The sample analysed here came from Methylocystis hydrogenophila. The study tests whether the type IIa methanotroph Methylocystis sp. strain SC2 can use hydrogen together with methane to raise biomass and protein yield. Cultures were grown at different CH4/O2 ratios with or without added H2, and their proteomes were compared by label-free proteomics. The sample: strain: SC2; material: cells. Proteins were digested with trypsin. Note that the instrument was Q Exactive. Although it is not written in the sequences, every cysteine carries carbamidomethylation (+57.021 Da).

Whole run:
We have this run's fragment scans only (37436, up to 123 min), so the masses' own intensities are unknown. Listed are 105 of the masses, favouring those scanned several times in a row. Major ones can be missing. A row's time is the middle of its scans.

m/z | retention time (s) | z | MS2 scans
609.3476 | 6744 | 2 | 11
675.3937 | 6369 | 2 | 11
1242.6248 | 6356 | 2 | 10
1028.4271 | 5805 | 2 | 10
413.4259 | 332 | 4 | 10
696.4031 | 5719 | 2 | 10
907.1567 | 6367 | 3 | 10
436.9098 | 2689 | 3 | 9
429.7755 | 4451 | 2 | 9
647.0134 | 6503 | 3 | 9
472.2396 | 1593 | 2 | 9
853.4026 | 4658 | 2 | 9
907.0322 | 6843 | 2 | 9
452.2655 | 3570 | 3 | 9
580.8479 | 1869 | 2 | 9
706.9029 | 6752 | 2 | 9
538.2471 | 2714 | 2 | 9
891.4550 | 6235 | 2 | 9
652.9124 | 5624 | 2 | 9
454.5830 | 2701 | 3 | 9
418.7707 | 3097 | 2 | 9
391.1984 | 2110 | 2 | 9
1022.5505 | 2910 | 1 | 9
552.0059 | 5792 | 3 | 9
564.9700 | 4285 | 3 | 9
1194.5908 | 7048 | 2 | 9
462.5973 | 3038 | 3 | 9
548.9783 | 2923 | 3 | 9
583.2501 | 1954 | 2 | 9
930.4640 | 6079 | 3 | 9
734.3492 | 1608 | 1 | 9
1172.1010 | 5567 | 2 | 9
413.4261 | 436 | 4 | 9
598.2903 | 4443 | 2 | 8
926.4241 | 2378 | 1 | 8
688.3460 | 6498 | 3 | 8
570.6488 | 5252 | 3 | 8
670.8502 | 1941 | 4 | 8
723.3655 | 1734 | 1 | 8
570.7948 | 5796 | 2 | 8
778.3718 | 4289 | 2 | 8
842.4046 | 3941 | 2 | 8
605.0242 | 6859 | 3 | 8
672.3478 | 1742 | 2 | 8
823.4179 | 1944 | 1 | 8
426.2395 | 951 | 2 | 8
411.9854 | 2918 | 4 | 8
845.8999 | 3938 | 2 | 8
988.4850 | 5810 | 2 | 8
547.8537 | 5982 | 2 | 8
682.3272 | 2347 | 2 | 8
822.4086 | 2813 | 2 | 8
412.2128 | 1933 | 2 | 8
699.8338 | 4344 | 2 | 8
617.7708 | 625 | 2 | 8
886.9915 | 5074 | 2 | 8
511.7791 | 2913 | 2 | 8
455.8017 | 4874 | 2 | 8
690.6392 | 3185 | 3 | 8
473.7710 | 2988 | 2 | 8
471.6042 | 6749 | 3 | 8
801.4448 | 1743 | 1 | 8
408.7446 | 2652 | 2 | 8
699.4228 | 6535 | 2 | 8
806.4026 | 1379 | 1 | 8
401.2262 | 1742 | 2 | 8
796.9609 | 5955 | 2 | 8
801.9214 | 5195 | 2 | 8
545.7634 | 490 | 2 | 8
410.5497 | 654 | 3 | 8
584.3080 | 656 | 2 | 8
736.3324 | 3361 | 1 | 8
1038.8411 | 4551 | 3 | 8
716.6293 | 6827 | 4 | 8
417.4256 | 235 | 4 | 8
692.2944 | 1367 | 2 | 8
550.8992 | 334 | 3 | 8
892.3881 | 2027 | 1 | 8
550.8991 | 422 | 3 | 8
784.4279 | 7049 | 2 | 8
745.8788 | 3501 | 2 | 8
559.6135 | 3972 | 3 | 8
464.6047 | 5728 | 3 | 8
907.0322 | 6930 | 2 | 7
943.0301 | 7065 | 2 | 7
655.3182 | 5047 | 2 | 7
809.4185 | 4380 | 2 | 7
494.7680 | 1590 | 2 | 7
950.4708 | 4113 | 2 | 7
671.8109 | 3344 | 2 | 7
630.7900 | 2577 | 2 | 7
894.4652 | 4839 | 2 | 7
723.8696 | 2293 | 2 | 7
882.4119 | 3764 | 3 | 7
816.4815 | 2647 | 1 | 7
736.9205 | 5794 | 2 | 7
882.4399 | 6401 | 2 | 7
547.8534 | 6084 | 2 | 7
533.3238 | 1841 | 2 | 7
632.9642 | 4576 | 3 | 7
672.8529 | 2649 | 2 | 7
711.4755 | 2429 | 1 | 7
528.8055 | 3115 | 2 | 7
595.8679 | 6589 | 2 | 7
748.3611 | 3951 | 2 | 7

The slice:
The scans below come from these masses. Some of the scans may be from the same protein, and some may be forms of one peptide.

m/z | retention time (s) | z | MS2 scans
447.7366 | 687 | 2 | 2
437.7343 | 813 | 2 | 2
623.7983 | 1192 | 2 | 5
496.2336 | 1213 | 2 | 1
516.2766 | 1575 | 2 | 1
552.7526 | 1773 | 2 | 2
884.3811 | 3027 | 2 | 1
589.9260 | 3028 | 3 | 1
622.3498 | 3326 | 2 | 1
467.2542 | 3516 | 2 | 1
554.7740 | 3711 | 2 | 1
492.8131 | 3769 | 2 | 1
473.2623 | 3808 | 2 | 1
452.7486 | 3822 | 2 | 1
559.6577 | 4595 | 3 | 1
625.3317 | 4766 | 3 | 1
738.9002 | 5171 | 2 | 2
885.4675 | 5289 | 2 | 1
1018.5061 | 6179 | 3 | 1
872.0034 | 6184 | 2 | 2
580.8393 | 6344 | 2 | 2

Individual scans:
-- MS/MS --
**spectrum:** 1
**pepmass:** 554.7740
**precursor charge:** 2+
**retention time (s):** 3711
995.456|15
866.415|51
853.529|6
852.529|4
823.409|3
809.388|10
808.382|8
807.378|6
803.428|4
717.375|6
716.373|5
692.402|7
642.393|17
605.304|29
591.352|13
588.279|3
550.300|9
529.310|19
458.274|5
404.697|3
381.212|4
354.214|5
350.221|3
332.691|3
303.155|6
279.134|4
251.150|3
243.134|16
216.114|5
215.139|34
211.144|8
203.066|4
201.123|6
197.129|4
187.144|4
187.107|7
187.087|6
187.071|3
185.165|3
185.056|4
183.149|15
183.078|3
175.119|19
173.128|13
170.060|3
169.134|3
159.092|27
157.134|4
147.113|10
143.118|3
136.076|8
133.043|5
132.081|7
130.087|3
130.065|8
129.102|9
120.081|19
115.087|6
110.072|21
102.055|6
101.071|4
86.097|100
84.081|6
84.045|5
Annotation:
mz,ion
175.119,y1
605.304,y5
303.155,y5^2
809.388,y7
866.415,y8
243.134,b2
588.279,y5-NH3
215.139,a2
84.045,Imm-E-H2O
102.055,Imm-E
120.081,Imm-F
Best hit: VE[+14.0157]GGFPGFER
Estimated probability: 0.25
Alternatives: other, 0.75
Source protein: aminomethyltransferase (gcvT, A0A3G8M857, Methylocystis rosea), if the peptide is right

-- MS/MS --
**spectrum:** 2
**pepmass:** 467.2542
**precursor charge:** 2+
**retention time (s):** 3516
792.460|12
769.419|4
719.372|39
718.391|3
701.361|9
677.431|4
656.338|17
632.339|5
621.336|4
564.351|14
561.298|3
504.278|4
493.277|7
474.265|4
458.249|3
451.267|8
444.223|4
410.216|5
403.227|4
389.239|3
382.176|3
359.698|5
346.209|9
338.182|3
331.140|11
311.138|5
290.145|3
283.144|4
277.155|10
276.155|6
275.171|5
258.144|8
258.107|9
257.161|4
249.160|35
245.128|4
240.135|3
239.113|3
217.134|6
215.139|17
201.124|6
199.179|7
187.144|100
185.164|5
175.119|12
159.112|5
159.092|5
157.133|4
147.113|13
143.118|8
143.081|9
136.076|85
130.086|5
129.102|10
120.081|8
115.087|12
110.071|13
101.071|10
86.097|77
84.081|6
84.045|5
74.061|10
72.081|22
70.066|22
Annotation: none
Best hit: no peptide assigned

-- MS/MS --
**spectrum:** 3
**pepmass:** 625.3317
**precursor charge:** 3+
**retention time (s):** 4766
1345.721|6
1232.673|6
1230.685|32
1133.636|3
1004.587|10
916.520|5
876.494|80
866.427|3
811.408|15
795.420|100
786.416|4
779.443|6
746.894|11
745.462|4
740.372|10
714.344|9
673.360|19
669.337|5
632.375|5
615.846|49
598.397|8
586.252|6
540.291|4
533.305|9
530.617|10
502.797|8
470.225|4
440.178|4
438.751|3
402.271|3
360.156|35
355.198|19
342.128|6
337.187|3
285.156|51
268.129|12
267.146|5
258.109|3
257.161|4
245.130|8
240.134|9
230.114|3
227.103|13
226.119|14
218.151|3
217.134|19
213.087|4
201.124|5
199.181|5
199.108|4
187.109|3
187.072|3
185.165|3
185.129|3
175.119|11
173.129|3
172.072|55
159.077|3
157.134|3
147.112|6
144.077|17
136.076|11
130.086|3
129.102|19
Annotation:
mz,ion
175.119,y1
533.305,y5
632.375,y6
779.443,y7
876.494,y8
438.751,y8^2
1004.587,y9
502.797,y9^2
1133.636,y10
1230.685,y11
615.846,y11^2
1345.721,y12
673.360,y12^2
746.894,y13^2
795.420,y14^2
530.617,y14^3
172.072,b2
285.156,b3
786.416,y14-H2O^2
267.146,b3-H2O
268.129,b3-NH3
144.077,a2
257.161,a3
173.129,int(VT-CO)
199.108,int(PE-CO)
201.124,int(VT)
213.087,int(DP)
217.134,int(PF-CO)
227.103,int(PE)
245.130,int(PF)
337.187,int(PEK-H2O)
342.128,int(DPE)
355.198,int(PEK)
360.156,int(PFD)
470.225,int(DPEK)
586.252,int(PFDPE)
714.344,int(PFDPEK)
Best hit: NGIPFDPEKPFVTSGIR
Estimated probability: 0.99
Source protein: Serine hydroxymethyltransferase (glyA, A0A3G8M4P7, Methylocystis rosea)

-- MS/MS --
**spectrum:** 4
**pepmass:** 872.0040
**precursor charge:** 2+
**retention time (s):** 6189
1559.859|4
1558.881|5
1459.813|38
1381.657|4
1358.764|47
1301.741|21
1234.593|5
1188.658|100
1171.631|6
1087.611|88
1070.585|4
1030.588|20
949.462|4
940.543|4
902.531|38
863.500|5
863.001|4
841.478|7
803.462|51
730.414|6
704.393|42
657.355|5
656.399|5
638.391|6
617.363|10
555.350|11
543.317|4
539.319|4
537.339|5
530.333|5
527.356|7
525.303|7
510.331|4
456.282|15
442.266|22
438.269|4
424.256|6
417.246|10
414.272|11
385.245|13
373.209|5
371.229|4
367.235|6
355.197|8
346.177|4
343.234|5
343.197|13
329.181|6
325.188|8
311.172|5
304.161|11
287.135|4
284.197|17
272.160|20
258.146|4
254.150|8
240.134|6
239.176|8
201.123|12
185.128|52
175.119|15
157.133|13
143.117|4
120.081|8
Annotation:
mz,ion
175.119,y1
304.161,y2
417.246,y3
530.333,y4
617.363,y5
704.393,y6
803.462,y7
902.531,y8
1030.588,y9
1087.611,y10
1188.658,y11
1301.741,y12
1358.764,y13
1459.813,y14
730.414,y14^2
1558.881,y15
185.128,b2
284.197,b3
385.245,b4
442.266,b5
555.350,b6
656.399,b7
841.478,b9
940.543,b10
287.135,y2-NH3
1070.585,y10-NH3
1171.631,y11-NH3
367.235,b4-H2O
424.256,b5-H2O
537.339,b6-H2O
638.391,b7-H2O
157.133,a2
414.272,a5
527.356,a6
863.001,p-H2O^2
201.123,int(VT)
240.134,int(VTG-H2O)
254.150,int(AVT-H2O)
258.146,int(VTG)
272.160,int(AVT)
329.181,int(AVTG)
371.229,int(VTGL)
373.209,int(TGLT)
863.500,p-H2O^2+i
Best hit: IAVTGLTGQVVSSLIER
Estimated probability: 0.99
Source protein: dTDP-4-dehydrorhamnose reductase (rfbD, A0ABX6EK70, Methylocystis rosea)

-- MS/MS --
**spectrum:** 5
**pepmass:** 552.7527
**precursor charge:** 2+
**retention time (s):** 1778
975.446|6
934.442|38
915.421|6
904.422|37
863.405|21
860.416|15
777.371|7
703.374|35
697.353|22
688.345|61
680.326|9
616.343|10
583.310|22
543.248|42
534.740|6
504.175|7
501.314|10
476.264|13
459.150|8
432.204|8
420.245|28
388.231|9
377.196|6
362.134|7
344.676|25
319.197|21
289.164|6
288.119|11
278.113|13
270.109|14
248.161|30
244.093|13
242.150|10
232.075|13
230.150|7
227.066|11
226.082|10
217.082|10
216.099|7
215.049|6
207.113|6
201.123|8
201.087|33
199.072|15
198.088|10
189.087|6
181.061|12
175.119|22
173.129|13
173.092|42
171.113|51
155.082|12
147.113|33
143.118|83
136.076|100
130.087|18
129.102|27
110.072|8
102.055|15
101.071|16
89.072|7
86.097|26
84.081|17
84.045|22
Annotation:
mz,ion
175.119,y1
377.196,y3
476.264,y4
688.345,y6
344.676,y6^2
904.422,y8
201.087,b2
288.119,b3
270.109,b3-H2O
173.092,a2
84.045,Imm-E-H2O
102.055,Imm-E
Best hit: AESEPDVAMR
Estimated probability: 0.99
Source protein: dTDP-4-dehydrorhamnose reductase (rfbD, A0ABX6EK70, Methylocystis rosea)

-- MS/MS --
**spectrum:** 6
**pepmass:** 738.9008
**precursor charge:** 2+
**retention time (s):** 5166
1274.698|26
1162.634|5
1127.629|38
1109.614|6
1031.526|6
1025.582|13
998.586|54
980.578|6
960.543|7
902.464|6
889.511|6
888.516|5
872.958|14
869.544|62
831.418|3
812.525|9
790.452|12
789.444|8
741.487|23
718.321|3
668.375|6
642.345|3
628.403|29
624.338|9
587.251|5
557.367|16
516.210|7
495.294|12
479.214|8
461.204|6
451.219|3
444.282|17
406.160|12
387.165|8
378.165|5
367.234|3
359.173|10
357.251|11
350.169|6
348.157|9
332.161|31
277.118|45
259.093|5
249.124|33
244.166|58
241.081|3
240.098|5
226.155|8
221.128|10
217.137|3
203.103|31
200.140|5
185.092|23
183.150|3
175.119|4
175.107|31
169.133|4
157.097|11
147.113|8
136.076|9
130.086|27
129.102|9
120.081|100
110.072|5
Annotation:
mz,ion
147.113,y1
244.166,y2
357.251,y3
444.282,y4
557.367,y5
628.403,y6
741.487,y7
812.525,y8
869.544,y9
998.586,y10
1127.629,y11
1274.698,y12
203.103,b2
350.169,b3
479.214,b4
129.102,y1-H2O
130.086,y1-NH3
226.155,y2-H2O
980.578,y10-H2O
1109.614,y11-H2O
185.092,b2-H2O
332.161,b3-H2O
461.204,b4-H2O
175.107,a2
451.219,a4
221.128,int(TF-CO)
241.081,int(EE-H2O)
249.124,int(TF)
259.093,int(EE)
277.118,int(FE)
378.165,int(TFE)
406.160,int(FEE)
120.081,Imm-F
Best hit: TTFEEGALALSLPK
Estimated probability: 0.99
Source protein: Tyrosine--tRNA ligase (tyrS, A0ABX6EF44, Methylocystis rosea)

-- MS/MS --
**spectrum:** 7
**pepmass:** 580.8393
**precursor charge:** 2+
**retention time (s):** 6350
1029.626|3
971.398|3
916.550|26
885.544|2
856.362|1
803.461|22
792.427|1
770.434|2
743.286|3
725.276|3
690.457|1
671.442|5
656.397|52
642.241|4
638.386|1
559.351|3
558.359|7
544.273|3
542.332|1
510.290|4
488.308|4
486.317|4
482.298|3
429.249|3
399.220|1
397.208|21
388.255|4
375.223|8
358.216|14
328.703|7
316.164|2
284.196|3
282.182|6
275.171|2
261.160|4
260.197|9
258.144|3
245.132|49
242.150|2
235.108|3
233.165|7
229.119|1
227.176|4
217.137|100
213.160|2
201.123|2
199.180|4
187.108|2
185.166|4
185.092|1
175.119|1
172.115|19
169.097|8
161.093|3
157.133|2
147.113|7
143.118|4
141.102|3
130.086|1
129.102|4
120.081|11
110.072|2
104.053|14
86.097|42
Annotation:
mz,ion
147.113,y1
260.197,y2
375.223,y3
488.308,y4
656.397,y6
328.703,y6^2
803.461,y7
916.550,y8
1029.626,y9
245.132,b2
358.216,b3
129.102,y1-H2O
130.086,y1-NH3
638.386,y6-H2O
217.137,a2
141.102,int(PA-CO)
169.097,int(PA)
199.180,int(IL-CO)
201.123,int(ID-CO)
227.176,int(IL)
229.119,int(ID)
233.165,int(LF-CO)
261.160,int(LF)
282.182,int(PAI)
316.164,int(FPA)
397.208,int(PAID)
429.249,int(LFPA)
510.290,int(PAIDL)
86.097,Imm-L/I
104.053,Imm-M
120.081,Imm-F
Best hit: MILFPAIDLK
Estimated probability: 0.99
Source protein: 1-(5-phosphoribosyl)-5-[(5-phosphoribosylamino)methylideneamino] imidazole-4-carboxamide isomerase (hisA, A0A3G8M5C8, Methylocystis rosea)
Likely co-fragmented peptide: DPDGDAATLDVLAVLQK (3+, m/z 580.97): y2 275.171, y3 388.255, y5 558.359, y6 671.442, b8 743.286, b9 856.362, y8 885.544, b10 971.398

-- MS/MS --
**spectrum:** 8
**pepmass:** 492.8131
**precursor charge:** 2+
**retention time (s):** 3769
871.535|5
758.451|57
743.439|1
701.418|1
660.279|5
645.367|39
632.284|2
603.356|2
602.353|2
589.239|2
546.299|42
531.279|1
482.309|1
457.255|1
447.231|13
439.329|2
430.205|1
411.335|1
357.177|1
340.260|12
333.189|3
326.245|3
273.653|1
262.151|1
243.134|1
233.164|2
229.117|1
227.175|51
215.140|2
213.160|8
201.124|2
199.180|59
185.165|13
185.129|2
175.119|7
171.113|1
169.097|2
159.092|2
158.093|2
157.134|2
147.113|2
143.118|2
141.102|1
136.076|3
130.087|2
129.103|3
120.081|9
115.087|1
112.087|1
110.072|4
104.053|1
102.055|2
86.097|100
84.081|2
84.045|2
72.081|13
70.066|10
Annotation:
mz,ion
175.119,y1
262.151,y2
333.189,y3
447.231,y4
546.299,y5
273.653,y5^2
645.367,y6
758.451,y7
871.535,y8
227.175,b2
340.260,b3
439.329,b4
158.093,y1-NH3
430.205,y4-NH3
199.180,a2
411.335,a4
185.165,int(LV-CO)
213.160,int(LV)
326.245,int(LLV)
72.081,Imm-V
86.097,Imm-L/I
112.087,Imm-R-NH3
Best hit: LLLVVNASR
Estimated probability: 0.99
Source protein: aminomethyltransferase (gcvT, A0A3G8M857, Methylocystis rosea)

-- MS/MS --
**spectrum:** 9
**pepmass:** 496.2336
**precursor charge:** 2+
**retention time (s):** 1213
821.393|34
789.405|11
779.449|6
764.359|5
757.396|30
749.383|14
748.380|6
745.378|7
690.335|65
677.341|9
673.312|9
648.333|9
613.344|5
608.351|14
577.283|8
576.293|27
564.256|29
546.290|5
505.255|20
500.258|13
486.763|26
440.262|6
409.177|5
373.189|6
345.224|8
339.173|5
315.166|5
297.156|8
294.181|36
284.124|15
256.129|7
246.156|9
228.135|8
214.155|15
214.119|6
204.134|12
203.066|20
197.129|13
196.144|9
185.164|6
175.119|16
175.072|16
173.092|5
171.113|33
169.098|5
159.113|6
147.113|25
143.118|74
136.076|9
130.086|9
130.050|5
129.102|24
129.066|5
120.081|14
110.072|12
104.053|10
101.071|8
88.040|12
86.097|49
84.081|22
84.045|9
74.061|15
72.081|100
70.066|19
Annotation:
mz,ion
175.119,y1
246.156,y2
345.224,y3
505.255,y4
576.293,y5
690.335,y6
789.405,y7
203.066,b2
673.312,y6-NH3
284.124,b3-H2O
88.040,a1
175.072,a2
72.081,Imm-V
Best hit: DSVNACVAR
Estimated probability: 0.99
Source protein: a variant or close relative of dTDP-4-dehydrorhamnose reductase (rfbD, A0ABX6EK70, Methylocystis rosea)

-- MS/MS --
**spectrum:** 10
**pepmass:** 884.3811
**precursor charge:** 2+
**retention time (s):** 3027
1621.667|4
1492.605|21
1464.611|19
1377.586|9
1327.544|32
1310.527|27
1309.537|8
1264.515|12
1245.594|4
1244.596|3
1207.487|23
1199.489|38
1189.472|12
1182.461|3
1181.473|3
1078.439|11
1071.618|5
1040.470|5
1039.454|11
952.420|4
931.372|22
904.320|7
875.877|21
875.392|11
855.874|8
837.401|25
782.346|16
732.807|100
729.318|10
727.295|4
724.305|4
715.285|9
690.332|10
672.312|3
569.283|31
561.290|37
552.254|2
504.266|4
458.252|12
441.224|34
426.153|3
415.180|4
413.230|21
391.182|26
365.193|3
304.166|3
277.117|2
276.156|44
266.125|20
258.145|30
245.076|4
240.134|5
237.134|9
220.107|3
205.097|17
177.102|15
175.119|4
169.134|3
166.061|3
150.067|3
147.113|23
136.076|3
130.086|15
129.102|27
Annotation:
mz,ion
147.113,y1
276.156,y2
391.182,y3
504.266,y4
561.290,y5
690.332,y6
837.401,y7
952.420,y8
1039.454,y9
1199.489,y10
1327.544,y11
1464.611,y12
732.807,y12^2
782.346,y13^2
855.874,y14^2
205.097,b2
304.166,b3
441.224,b4
569.283,b5
729.318,b6
931.372,b8
1078.439,b9
1207.487,b10
1264.515,b11
1377.586,b12
1492.605,b13
1621.667,b14
129.102,y1-H2O
130.086,y1-NH3
258.145,y2-H2O
672.312,y6-H2O
1181.473,y10-H2O
1182.461,y10-NH3
1309.537,y11-H2O
1310.527,y11-NH3
724.305,y12-NH3^2
552.254,b5-NH3
1189.472,b10-H2O
177.102,a2
413.230,a4
875.392,p-H2O^2
875.877,p-NH3^2
237.134,int(VH)
245.076,int(DE)
266.125,int(HQ)
277.117,int(FE)
365.193,int(VHQ)
415.180,int(EGLD)
426.153,int(HQC)
Best hit: GFVHQCSDFEGLDEK
Estimated probability: 0.99
Source protein: Tyrosine--tRNA ligase (tyrS, A0ABX6EF44, Methylocystis rosea)

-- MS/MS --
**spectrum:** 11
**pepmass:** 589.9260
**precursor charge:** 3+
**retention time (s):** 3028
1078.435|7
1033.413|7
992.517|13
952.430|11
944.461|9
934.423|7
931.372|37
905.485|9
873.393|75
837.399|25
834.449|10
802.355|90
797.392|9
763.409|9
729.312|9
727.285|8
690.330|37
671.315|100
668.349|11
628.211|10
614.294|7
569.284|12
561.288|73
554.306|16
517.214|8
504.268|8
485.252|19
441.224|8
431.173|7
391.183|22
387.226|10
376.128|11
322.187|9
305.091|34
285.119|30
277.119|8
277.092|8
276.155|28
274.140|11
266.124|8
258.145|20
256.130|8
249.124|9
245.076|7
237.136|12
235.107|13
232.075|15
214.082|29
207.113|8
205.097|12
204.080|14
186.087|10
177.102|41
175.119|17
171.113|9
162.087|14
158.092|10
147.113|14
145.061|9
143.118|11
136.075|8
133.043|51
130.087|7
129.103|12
Same neutral mass as scan 10, in a different charge state and at about the same time. Recurring here: scan 10's y1, y2, y3, y4, y5, y6, y7 and y8.
Annotation:
mz,ion
147.113,y1
276.155,y2
391.183,y3
504.268,y4
561.288,y5
690.330,y6
837.399,y7
952.430,y8
205.097,b2
441.224,b4
569.284,b5
729.312,b6
931.372,b8
1078.435,b9
129.103,y1-H2O
130.087,y1-NH3
258.145,y2-H2O
934.423,y8-H2O
177.102,a2
376.128,int(QCS)
133.043,Imm-C(cam)
Best hit: GFVHQCSDFEGLDEK
Estimated probability: 0.99
Source protein: Tyrosine--tRNA ligase (tyrS, A0ABX6EF44, Methylocystis rosea)

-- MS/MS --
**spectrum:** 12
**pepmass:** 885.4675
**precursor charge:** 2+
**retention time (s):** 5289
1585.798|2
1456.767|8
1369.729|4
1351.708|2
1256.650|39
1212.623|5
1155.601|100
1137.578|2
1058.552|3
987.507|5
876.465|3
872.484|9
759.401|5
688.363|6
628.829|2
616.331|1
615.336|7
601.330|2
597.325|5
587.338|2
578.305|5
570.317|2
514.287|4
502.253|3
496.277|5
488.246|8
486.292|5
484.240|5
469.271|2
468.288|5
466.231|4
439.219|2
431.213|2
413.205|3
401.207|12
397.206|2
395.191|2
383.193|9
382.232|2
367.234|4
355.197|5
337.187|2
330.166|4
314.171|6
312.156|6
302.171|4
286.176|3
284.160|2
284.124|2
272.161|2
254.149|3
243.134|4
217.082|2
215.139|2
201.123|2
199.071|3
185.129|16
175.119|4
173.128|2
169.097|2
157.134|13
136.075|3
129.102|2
Annotation:
mz,ion
175.119,y1
488.246,y4
601.330,y5
688.363,y6
759.401,y7
872.484,y8
987.507,y9
1058.552,y10
1155.601,y11
578.305,y11^2
1256.650,y12
628.829,y12^2
1456.767,y14
1585.798,y15
185.129,b2
314.171,b3
401.207,b4
514.287,b5
615.336,b6
1369.729,b14
383.193,b4-H2O
496.277,b5-H2O
597.325,b6-H2O
1351.708,b14-H2O
157.134,a2
286.176,a3
486.292,a5
587.338,a6
876.465,p-H2O^2
169.097,int(PA)
173.128,int(SL-CO)
199.071,int(ES-H2O)
201.123,int(SL)
215.139,int(LT)
217.082,int(ES)
243.134,int(LE)
254.149,int(LAS-H2O)
272.161,int(LAS)
284.124,int(PAD)
284.160,int(SLT-H2O)
302.171,int(SLT)
312.156,int(LES-H2O)
330.166,int(LES)
397.206,int(PADL)
431.213,int(ESLT)
Best hit: ALESLTPADLASLSPER
Estimated probability: 0.99
Source protein: aminomethyltransferase (gcvT, A0A3G8M857, Methylocystis rosea)

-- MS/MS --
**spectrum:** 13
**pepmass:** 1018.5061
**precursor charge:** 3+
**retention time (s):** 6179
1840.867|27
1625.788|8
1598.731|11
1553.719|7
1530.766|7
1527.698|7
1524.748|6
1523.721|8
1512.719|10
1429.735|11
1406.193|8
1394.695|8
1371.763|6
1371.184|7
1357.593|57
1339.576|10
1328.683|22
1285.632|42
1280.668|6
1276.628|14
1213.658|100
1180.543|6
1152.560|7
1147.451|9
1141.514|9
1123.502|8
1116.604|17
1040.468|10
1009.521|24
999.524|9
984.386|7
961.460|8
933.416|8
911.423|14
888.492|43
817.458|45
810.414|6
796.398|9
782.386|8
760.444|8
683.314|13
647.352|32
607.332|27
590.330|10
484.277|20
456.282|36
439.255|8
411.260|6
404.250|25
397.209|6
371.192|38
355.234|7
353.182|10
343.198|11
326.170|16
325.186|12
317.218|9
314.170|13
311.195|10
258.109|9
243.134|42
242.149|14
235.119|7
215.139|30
Annotation:
mz,ion
317.218,y3
404.250,y4
590.330,y5
647.352,y6
817.458,y8
888.492,y9
1116.604,y11
1213.658,y12
607.332,y12^2
1328.683,y13
1429.735,y14
1530.766,y15
1285.632,y24^2
1406.193,y27^2
243.134,b2
314.170,b3
371.192,b4
484.277,b5
1394.695,b13
1840.867,b17
999.524,y10-H2O
1276.628,y24-H2O^2
353.182,b4-H2O
215.139,a2
343.198,a4
456.282,a5
242.149,int(AGL)
258.109,int(EAG)
326.170,int(PVE)
397.209,int(PVEA)
683.314,int(PLYGHD)
Best hit: LEAGLPLYGHDLDETTDPVEAGLGWSIGK
Estimated probability: 0.99
Source protein: aminomethyltransferase (gcvT, A0A3G8M857, Methylocystis rosea)

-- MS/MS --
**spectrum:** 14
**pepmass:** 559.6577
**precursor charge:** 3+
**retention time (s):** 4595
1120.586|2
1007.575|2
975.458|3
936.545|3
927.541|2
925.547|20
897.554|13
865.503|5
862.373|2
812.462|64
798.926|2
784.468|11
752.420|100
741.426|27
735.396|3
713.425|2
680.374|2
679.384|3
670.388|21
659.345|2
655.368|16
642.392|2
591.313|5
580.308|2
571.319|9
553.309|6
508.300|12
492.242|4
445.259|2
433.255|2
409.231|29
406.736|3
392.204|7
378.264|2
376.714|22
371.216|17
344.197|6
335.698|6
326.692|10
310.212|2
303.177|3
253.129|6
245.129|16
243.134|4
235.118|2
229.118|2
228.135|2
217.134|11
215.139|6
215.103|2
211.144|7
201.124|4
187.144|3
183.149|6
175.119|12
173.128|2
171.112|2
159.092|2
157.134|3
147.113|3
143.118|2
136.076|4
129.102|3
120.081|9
Annotation:
mz,ion
175.119,y1
409.231,y3
508.300,y4
655.368,y5
752.420,y6
376.714,y6^2
865.503,y7
433.255,y7^2
936.545,y8
1007.575,y9
571.319,b5
670.388,b6
335.698,b6^2
741.426,b7
371.216,b7^2
812.462,b8
406.736,b8^2
925.547,b9
392.204,y3-NH3
735.396,y6-NH3
120.081,b2-NH3^2
553.309,b5-H2O
326.692,b6-H2O^2
642.392,a6
713.425,a7
784.468,a8
897.554,a9
143.118,int(VA-CO)
171.112,int(VA)
173.128,int(VT-CO)
183.149,int(LP-CO)
201.124,int(VT)
211.144,int(LP)
215.103,int(VD)
217.134,int(PF-CO)
235.118,int(PH)
245.129,int(PF)
344.197,int(PFV)
Best hit: RVDVTVAALPFVPHR
Estimated probability: 0.99
Source protein: aminomethyltransferase (gcvT, A0A3G8M857, Methylocystis rosea)

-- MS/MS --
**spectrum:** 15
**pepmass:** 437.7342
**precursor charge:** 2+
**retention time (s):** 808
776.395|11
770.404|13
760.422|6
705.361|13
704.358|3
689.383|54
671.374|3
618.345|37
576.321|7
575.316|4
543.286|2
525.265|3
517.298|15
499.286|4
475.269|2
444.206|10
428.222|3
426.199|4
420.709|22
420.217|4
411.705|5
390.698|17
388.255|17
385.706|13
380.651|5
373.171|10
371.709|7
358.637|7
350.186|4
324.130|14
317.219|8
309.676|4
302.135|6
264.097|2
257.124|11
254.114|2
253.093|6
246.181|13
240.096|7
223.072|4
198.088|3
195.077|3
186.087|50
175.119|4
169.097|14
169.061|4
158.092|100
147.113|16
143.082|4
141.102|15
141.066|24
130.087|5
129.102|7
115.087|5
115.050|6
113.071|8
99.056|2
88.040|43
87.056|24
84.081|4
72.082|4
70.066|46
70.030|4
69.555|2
Annotation:
mz,ion
147.113,y1
246.181,y2
317.219,y3
388.255,y4
517.298,y5
618.345,y6
309.676,y6^2
689.383,y7
760.422,y8
186.087,b2
257.124,b3
129.102,y1-H2O
130.087,y1-NH3
499.286,y5-H2O
671.374,y7-H2O
371.709,y8-H2O^2
169.061,b2-NH3
240.096,b3-NH3
87.056,a1
158.092,a2
115.087,int(AA-CO)
143.082,int(AA)
302.135,int(ATE)
373.171,int(AATE)
72.082,Imm-V
84.081,Imm-K-NH3
Best hit: NAATEAAVK
Estimated probability: 0.99
Source protein: Serine hydroxymethyltransferase (glyA, A0A3G8M4P7, Methylocystis rosea)

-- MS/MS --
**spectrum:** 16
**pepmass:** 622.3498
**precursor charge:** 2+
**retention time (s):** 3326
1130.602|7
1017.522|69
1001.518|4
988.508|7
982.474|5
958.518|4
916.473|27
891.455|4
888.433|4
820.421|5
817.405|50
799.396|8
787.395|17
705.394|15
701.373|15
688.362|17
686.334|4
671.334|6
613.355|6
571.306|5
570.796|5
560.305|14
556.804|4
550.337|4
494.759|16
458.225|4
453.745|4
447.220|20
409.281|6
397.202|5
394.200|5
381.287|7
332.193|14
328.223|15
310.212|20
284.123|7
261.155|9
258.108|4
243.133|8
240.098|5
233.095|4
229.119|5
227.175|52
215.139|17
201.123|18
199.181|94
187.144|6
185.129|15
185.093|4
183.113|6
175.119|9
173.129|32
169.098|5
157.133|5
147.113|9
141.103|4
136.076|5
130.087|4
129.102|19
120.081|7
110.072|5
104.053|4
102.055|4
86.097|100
Annotation:
mz,ion
147.113,y1
261.155,y2
332.193,y3
447.220,y4
560.305,y5
688.362,y6
817.405,y7
916.473,y8
1017.522,y9
1130.602,y10
227.175,b2
328.223,b3
129.102,y1-H2O
130.087,y1-NH3
671.334,y6-NH3
799.396,y7-H2O
556.804,y10-H2O^2
310.212,b3-H2O
409.281,b4-H2O
199.181,a2
173.129,int(TV-CO)
183.113,int(TV-H2O)
187.144,int(LT-CO)
201.123,int(TV)
215.139,int(LT)
229.119,int(VE)
240.098,int(EQ-H2O)
258.108,int(EQ)
458.225,int(TVEQ)
86.097,Imm-L/I
102.055,Imm-E
Best hit: LLTVEQIDANK
Estimated probability: 0.99
Source protein: Tyrosine--tRNA ligase (tyrS, A0ABX6EF44, Methylocystis rosea)

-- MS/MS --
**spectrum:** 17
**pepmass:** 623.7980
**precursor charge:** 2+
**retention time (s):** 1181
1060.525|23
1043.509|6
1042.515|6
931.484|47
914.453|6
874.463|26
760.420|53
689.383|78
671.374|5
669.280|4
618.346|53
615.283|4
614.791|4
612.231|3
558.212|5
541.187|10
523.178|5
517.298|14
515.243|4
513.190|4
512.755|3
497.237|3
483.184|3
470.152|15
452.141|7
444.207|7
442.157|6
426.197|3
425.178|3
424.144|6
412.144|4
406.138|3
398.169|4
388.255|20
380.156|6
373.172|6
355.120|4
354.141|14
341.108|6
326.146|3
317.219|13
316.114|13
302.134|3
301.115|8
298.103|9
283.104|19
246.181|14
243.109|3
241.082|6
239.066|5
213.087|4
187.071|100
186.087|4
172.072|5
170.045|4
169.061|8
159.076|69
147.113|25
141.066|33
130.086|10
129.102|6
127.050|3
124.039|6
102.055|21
Compared with scan 15, this peptide measures about 372.13 Da heavier. Recurring here: scan 15's y1, y2, y3, y4, y5, y6, y7 and y8. Moved by the same mass: scan 15's b2 to 558.212 (b6 here).
Annotation:
mz,ion
147.113,y1
246.181,y2
317.219,y3
388.255,y4
517.298,y5
618.346,y6
689.383,y7
760.420,y8
874.463,y9
931.484,y10
1060.525,y11
187.071,b2
316.114,b3
558.212,b6
129.102,y1-H2O
130.086,y1-NH3
671.374,y7-H2O
914.453,y10-NH3
1042.515,y11-H2O
1043.509,y11-NH3
169.061,b2-H2O
298.103,b3-H2O
470.152,b5-NH3
541.187,b6-NH3
612.231,b7-NH3
159.076,a2
614.791,p-H2O^2
615.283,p-NH3^2
172.072,int(GN)
186.087,int(NA)
243.109,int(GNA)
283.104,int(EGN-H2O)
301.115,int(EGN)
302.134,int(ATE)
373.172,int(AATE)
102.055,Imm-E
Best hit: GEEGNAATEAAVK
Estimated probability: 0.99
Source protein: Serine hydroxymethyltransferase (glyA, A0A3G8M4P7, Methylocystis rosea)

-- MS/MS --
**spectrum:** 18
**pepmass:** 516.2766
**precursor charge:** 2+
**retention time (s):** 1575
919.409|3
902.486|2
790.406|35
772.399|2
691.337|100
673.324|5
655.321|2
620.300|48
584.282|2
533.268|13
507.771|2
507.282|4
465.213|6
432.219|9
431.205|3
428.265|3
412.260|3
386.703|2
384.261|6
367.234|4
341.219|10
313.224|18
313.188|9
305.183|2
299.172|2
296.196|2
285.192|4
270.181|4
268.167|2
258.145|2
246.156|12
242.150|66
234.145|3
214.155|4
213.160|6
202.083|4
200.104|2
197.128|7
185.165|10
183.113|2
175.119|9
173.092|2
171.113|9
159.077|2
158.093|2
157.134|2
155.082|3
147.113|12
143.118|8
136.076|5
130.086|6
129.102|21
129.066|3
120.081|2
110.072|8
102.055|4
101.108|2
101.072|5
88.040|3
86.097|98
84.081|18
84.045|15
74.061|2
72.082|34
Annotation:
mz,ion
175.119,y1
246.156,y2
432.219,y4
533.268,y5
620.300,y6
691.337,y7
790.406,y8
129.066,b2
242.150,b3
341.219,b4
412.260,b5
158.093,y1-NH3
673.324,y7-H2O
772.399,y8-H2O
386.703,y8-H2O^2
101.072,a2
214.155,a3
313.224,a4
384.261,a5
143.118,int(GL-CO)
159.077,int(AS)
171.113,int(GL)
185.165,int(LV-CO)
213.160,int(LV)
258.145,int(VAS)
270.181,int(GLV)
72.082,Imm-V
74.061,Imm-T
84.045,Imm-E-H2O
86.097,Imm-L/I
102.055,Imm-E
Best hit: AGLVASTGEAR
Estimated probability: 0.99
Source protein: Tyrosine--tRNA ligase (tyrS, A0ABX6EF44, Methylocystis rosea)

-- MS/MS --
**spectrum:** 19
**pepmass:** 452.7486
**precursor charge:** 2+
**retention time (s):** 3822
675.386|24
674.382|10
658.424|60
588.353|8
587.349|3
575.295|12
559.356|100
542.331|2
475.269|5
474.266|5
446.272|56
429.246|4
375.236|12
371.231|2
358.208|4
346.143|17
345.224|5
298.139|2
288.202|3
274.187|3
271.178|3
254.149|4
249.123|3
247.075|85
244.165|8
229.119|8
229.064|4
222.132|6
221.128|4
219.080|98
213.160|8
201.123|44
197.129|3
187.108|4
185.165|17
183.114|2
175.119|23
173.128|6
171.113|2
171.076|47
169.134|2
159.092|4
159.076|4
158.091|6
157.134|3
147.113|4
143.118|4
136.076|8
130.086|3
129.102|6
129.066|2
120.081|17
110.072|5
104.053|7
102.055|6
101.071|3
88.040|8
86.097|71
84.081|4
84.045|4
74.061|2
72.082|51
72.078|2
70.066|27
Annotation:
mz,ion
175.119,y1
288.202,y2
375.236,y3
446.272,y4
559.356,y5
658.424,y6
247.075,b2
346.143,b3
158.091,y1-NH3
271.178,y2-NH3
358.208,y3-NH3
429.246,y4-NH3
542.331,y5-NH3
229.064,b2-H2O
88.040,a1
219.080,a2
159.076,int(AS)
173.128,int(SL-CO)
183.114,int(SL-H2O)
185.165,int(VL-CO)
201.123,int(SL)
213.160,int(VL)
371.231,int(VLAS)
72.082,Imm-V
86.097,Imm-L/I
104.053,Imm-M
Best hit: DMVLASLR
Estimated probability: 0.99
Source protein: dTDP-4-dehydrorhamnose reductase (rfbD, A0ABX6EK70, Methylocystis rosea)

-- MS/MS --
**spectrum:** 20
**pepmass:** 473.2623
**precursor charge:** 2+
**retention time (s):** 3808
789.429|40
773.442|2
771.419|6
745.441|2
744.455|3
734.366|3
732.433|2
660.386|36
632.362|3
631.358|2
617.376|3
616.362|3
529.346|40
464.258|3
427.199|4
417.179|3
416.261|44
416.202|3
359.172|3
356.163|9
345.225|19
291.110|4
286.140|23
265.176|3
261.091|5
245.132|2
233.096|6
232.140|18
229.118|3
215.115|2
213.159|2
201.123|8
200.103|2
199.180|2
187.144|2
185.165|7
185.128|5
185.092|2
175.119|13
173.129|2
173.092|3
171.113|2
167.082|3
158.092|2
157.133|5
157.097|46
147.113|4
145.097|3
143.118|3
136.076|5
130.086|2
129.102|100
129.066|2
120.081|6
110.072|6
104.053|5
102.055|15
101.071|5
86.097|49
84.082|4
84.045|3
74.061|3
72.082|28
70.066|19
Annotation:
mz,ion
175.119,y1
232.140,y2
345.225,y3
416.261,y4
529.346,y5
265.176,y5^2
660.386,y6
789.429,y7
157.097,b2
286.140,b3
417.179,b4
158.092,y1-NH3
215.115,y2-NH3
129.102,a2
464.258,p-H2O^2
143.118,int(LG-CO)
157.133,int(LA-CO)
171.113,int(LG)
185.128,int(LA)
201.123,int(VE-CO)
229.118,int(VE)
233.096,int(EM-CO)
245.132,int(ML)
261.091,int(EM)
72.082,Imm-V
84.045,Imm-E-H2O
86.097,Imm-L/I
102.055,Imm-E
104.053,Imm-M
Best hit: GVEMLALGR
Estimated probability: 0.99
Source protein: dTDP-4-dehydrorhamnose reductase (rfbD, A0ABX6EK70, Methylocystis rosea)

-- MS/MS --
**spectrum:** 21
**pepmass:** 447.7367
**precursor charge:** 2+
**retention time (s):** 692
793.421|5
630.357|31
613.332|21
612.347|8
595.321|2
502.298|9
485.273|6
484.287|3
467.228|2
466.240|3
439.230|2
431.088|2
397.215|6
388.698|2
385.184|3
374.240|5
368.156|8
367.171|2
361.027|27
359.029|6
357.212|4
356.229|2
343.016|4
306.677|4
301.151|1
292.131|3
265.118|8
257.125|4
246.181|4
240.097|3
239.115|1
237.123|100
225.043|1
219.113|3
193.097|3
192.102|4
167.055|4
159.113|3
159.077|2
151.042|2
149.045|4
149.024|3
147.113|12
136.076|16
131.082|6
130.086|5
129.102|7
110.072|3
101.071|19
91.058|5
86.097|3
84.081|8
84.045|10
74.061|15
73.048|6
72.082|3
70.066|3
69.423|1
Annotation:
mz,ion
147.113,y1
246.181,y2
374.240,y3
502.298,y4
630.357,y5
793.421,y6
397.215,y6^2
265.118,b2
129.102,y1-H2O
130.086,y1-NH3
356.229,y3-H2O
357.212,y3-NH3
484.287,y4-H2O
485.273,y4-NH3
613.332,y5-NH3
388.698,y6-NH3^2
74.061,a1
237.123,a2
257.125,int(QQ)
292.131,int(YQ)
385.184,int(QQQ)
72.082,Imm-V
84.045,Imm-Q-NH3
84.081,Imm-K-NH3
101.071,Imm-Q
136.076,Imm-Y
Best hit: TYQQQVK
Estimated probability: 0.99
Source protein: Serine hydroxymethyltransferase (glyA, A0A3G8M4P7, Methylocystis rosea)

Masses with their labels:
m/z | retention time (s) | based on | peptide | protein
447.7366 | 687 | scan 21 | TYQQQVK | glyA
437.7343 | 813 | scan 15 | NAATEAAVK | glyA
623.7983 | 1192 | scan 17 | GEEGNAATEAAVK | glyA
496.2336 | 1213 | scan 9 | DSVNACVAR | a variant or close relative of rfbD
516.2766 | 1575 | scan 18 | AGLVASTGEAR | tyrS
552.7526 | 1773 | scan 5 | AESEPDVAMR | rfbD
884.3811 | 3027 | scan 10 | GFVHQCSDFEGLDEK | tyrS
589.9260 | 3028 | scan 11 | GFVHQCSDFEGLDEK | tyrS
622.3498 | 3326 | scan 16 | LLTVEQIDANK | tyrS
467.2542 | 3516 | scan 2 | no label | -
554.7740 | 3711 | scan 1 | VE[+14.0157]GGFPGFER (only a guess) | gcvT, if the peptide is right
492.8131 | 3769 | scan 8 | LLLVVNASR | gcvT
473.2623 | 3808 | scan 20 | GVEMLALGR | rfbD
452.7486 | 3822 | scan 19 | DMVLASLR | rfbD
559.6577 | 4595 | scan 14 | RVDVTVAALPFVPHR | gcvT
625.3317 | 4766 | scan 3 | NGIPFDPEKPFVTSGIR | glyA
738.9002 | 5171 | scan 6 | TTFEEGALALSLPK | tyrS
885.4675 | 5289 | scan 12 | ALESLTPADLASLSPER | gcvT
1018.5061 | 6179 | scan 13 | LEAGLPLYGHDLDETTDPVEAGLGWSIGK | gcvT
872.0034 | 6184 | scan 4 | IAVTGLTGQVVSSLIER | rfbD
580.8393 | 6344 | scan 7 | MILFPAIDLK | hisA

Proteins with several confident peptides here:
- Scans 3, 15, 17 and 21: 4 peptides of Serine hydroxymethyltransferase (glyA, A0A3G8M4P7, Methylocystis rosea). These scans cover residues 288-294, 349-365 and 399-411 of its 424 residues.
- Scans 4, 5, 9, 19 and 20: 5 peptides of dTDP-4-dehydrorhamnose reductase (rfbD, A0ABX6EK70, Methylocystis rosea) or of its close relatives.
- Scans 6, 10, 11, 16 and 18: 4 peptides of Tyrosine--tRNA ligase (tyrS, A0ABX6EF44, Methylocystis rosea). These scans cover residues 21-35, 98-108, 330-343 and 364-374 of its 422 residues.
- Scans 8, 12, 13 and 14: 4 peptides of aminomethyltransferase (gcvT, A0A3G8M857, Methylocystis rosea). These scans cover residues 79-95, 124-132, 241-269 and 360-374 of its 385 residues. Scan 1 may belong here too.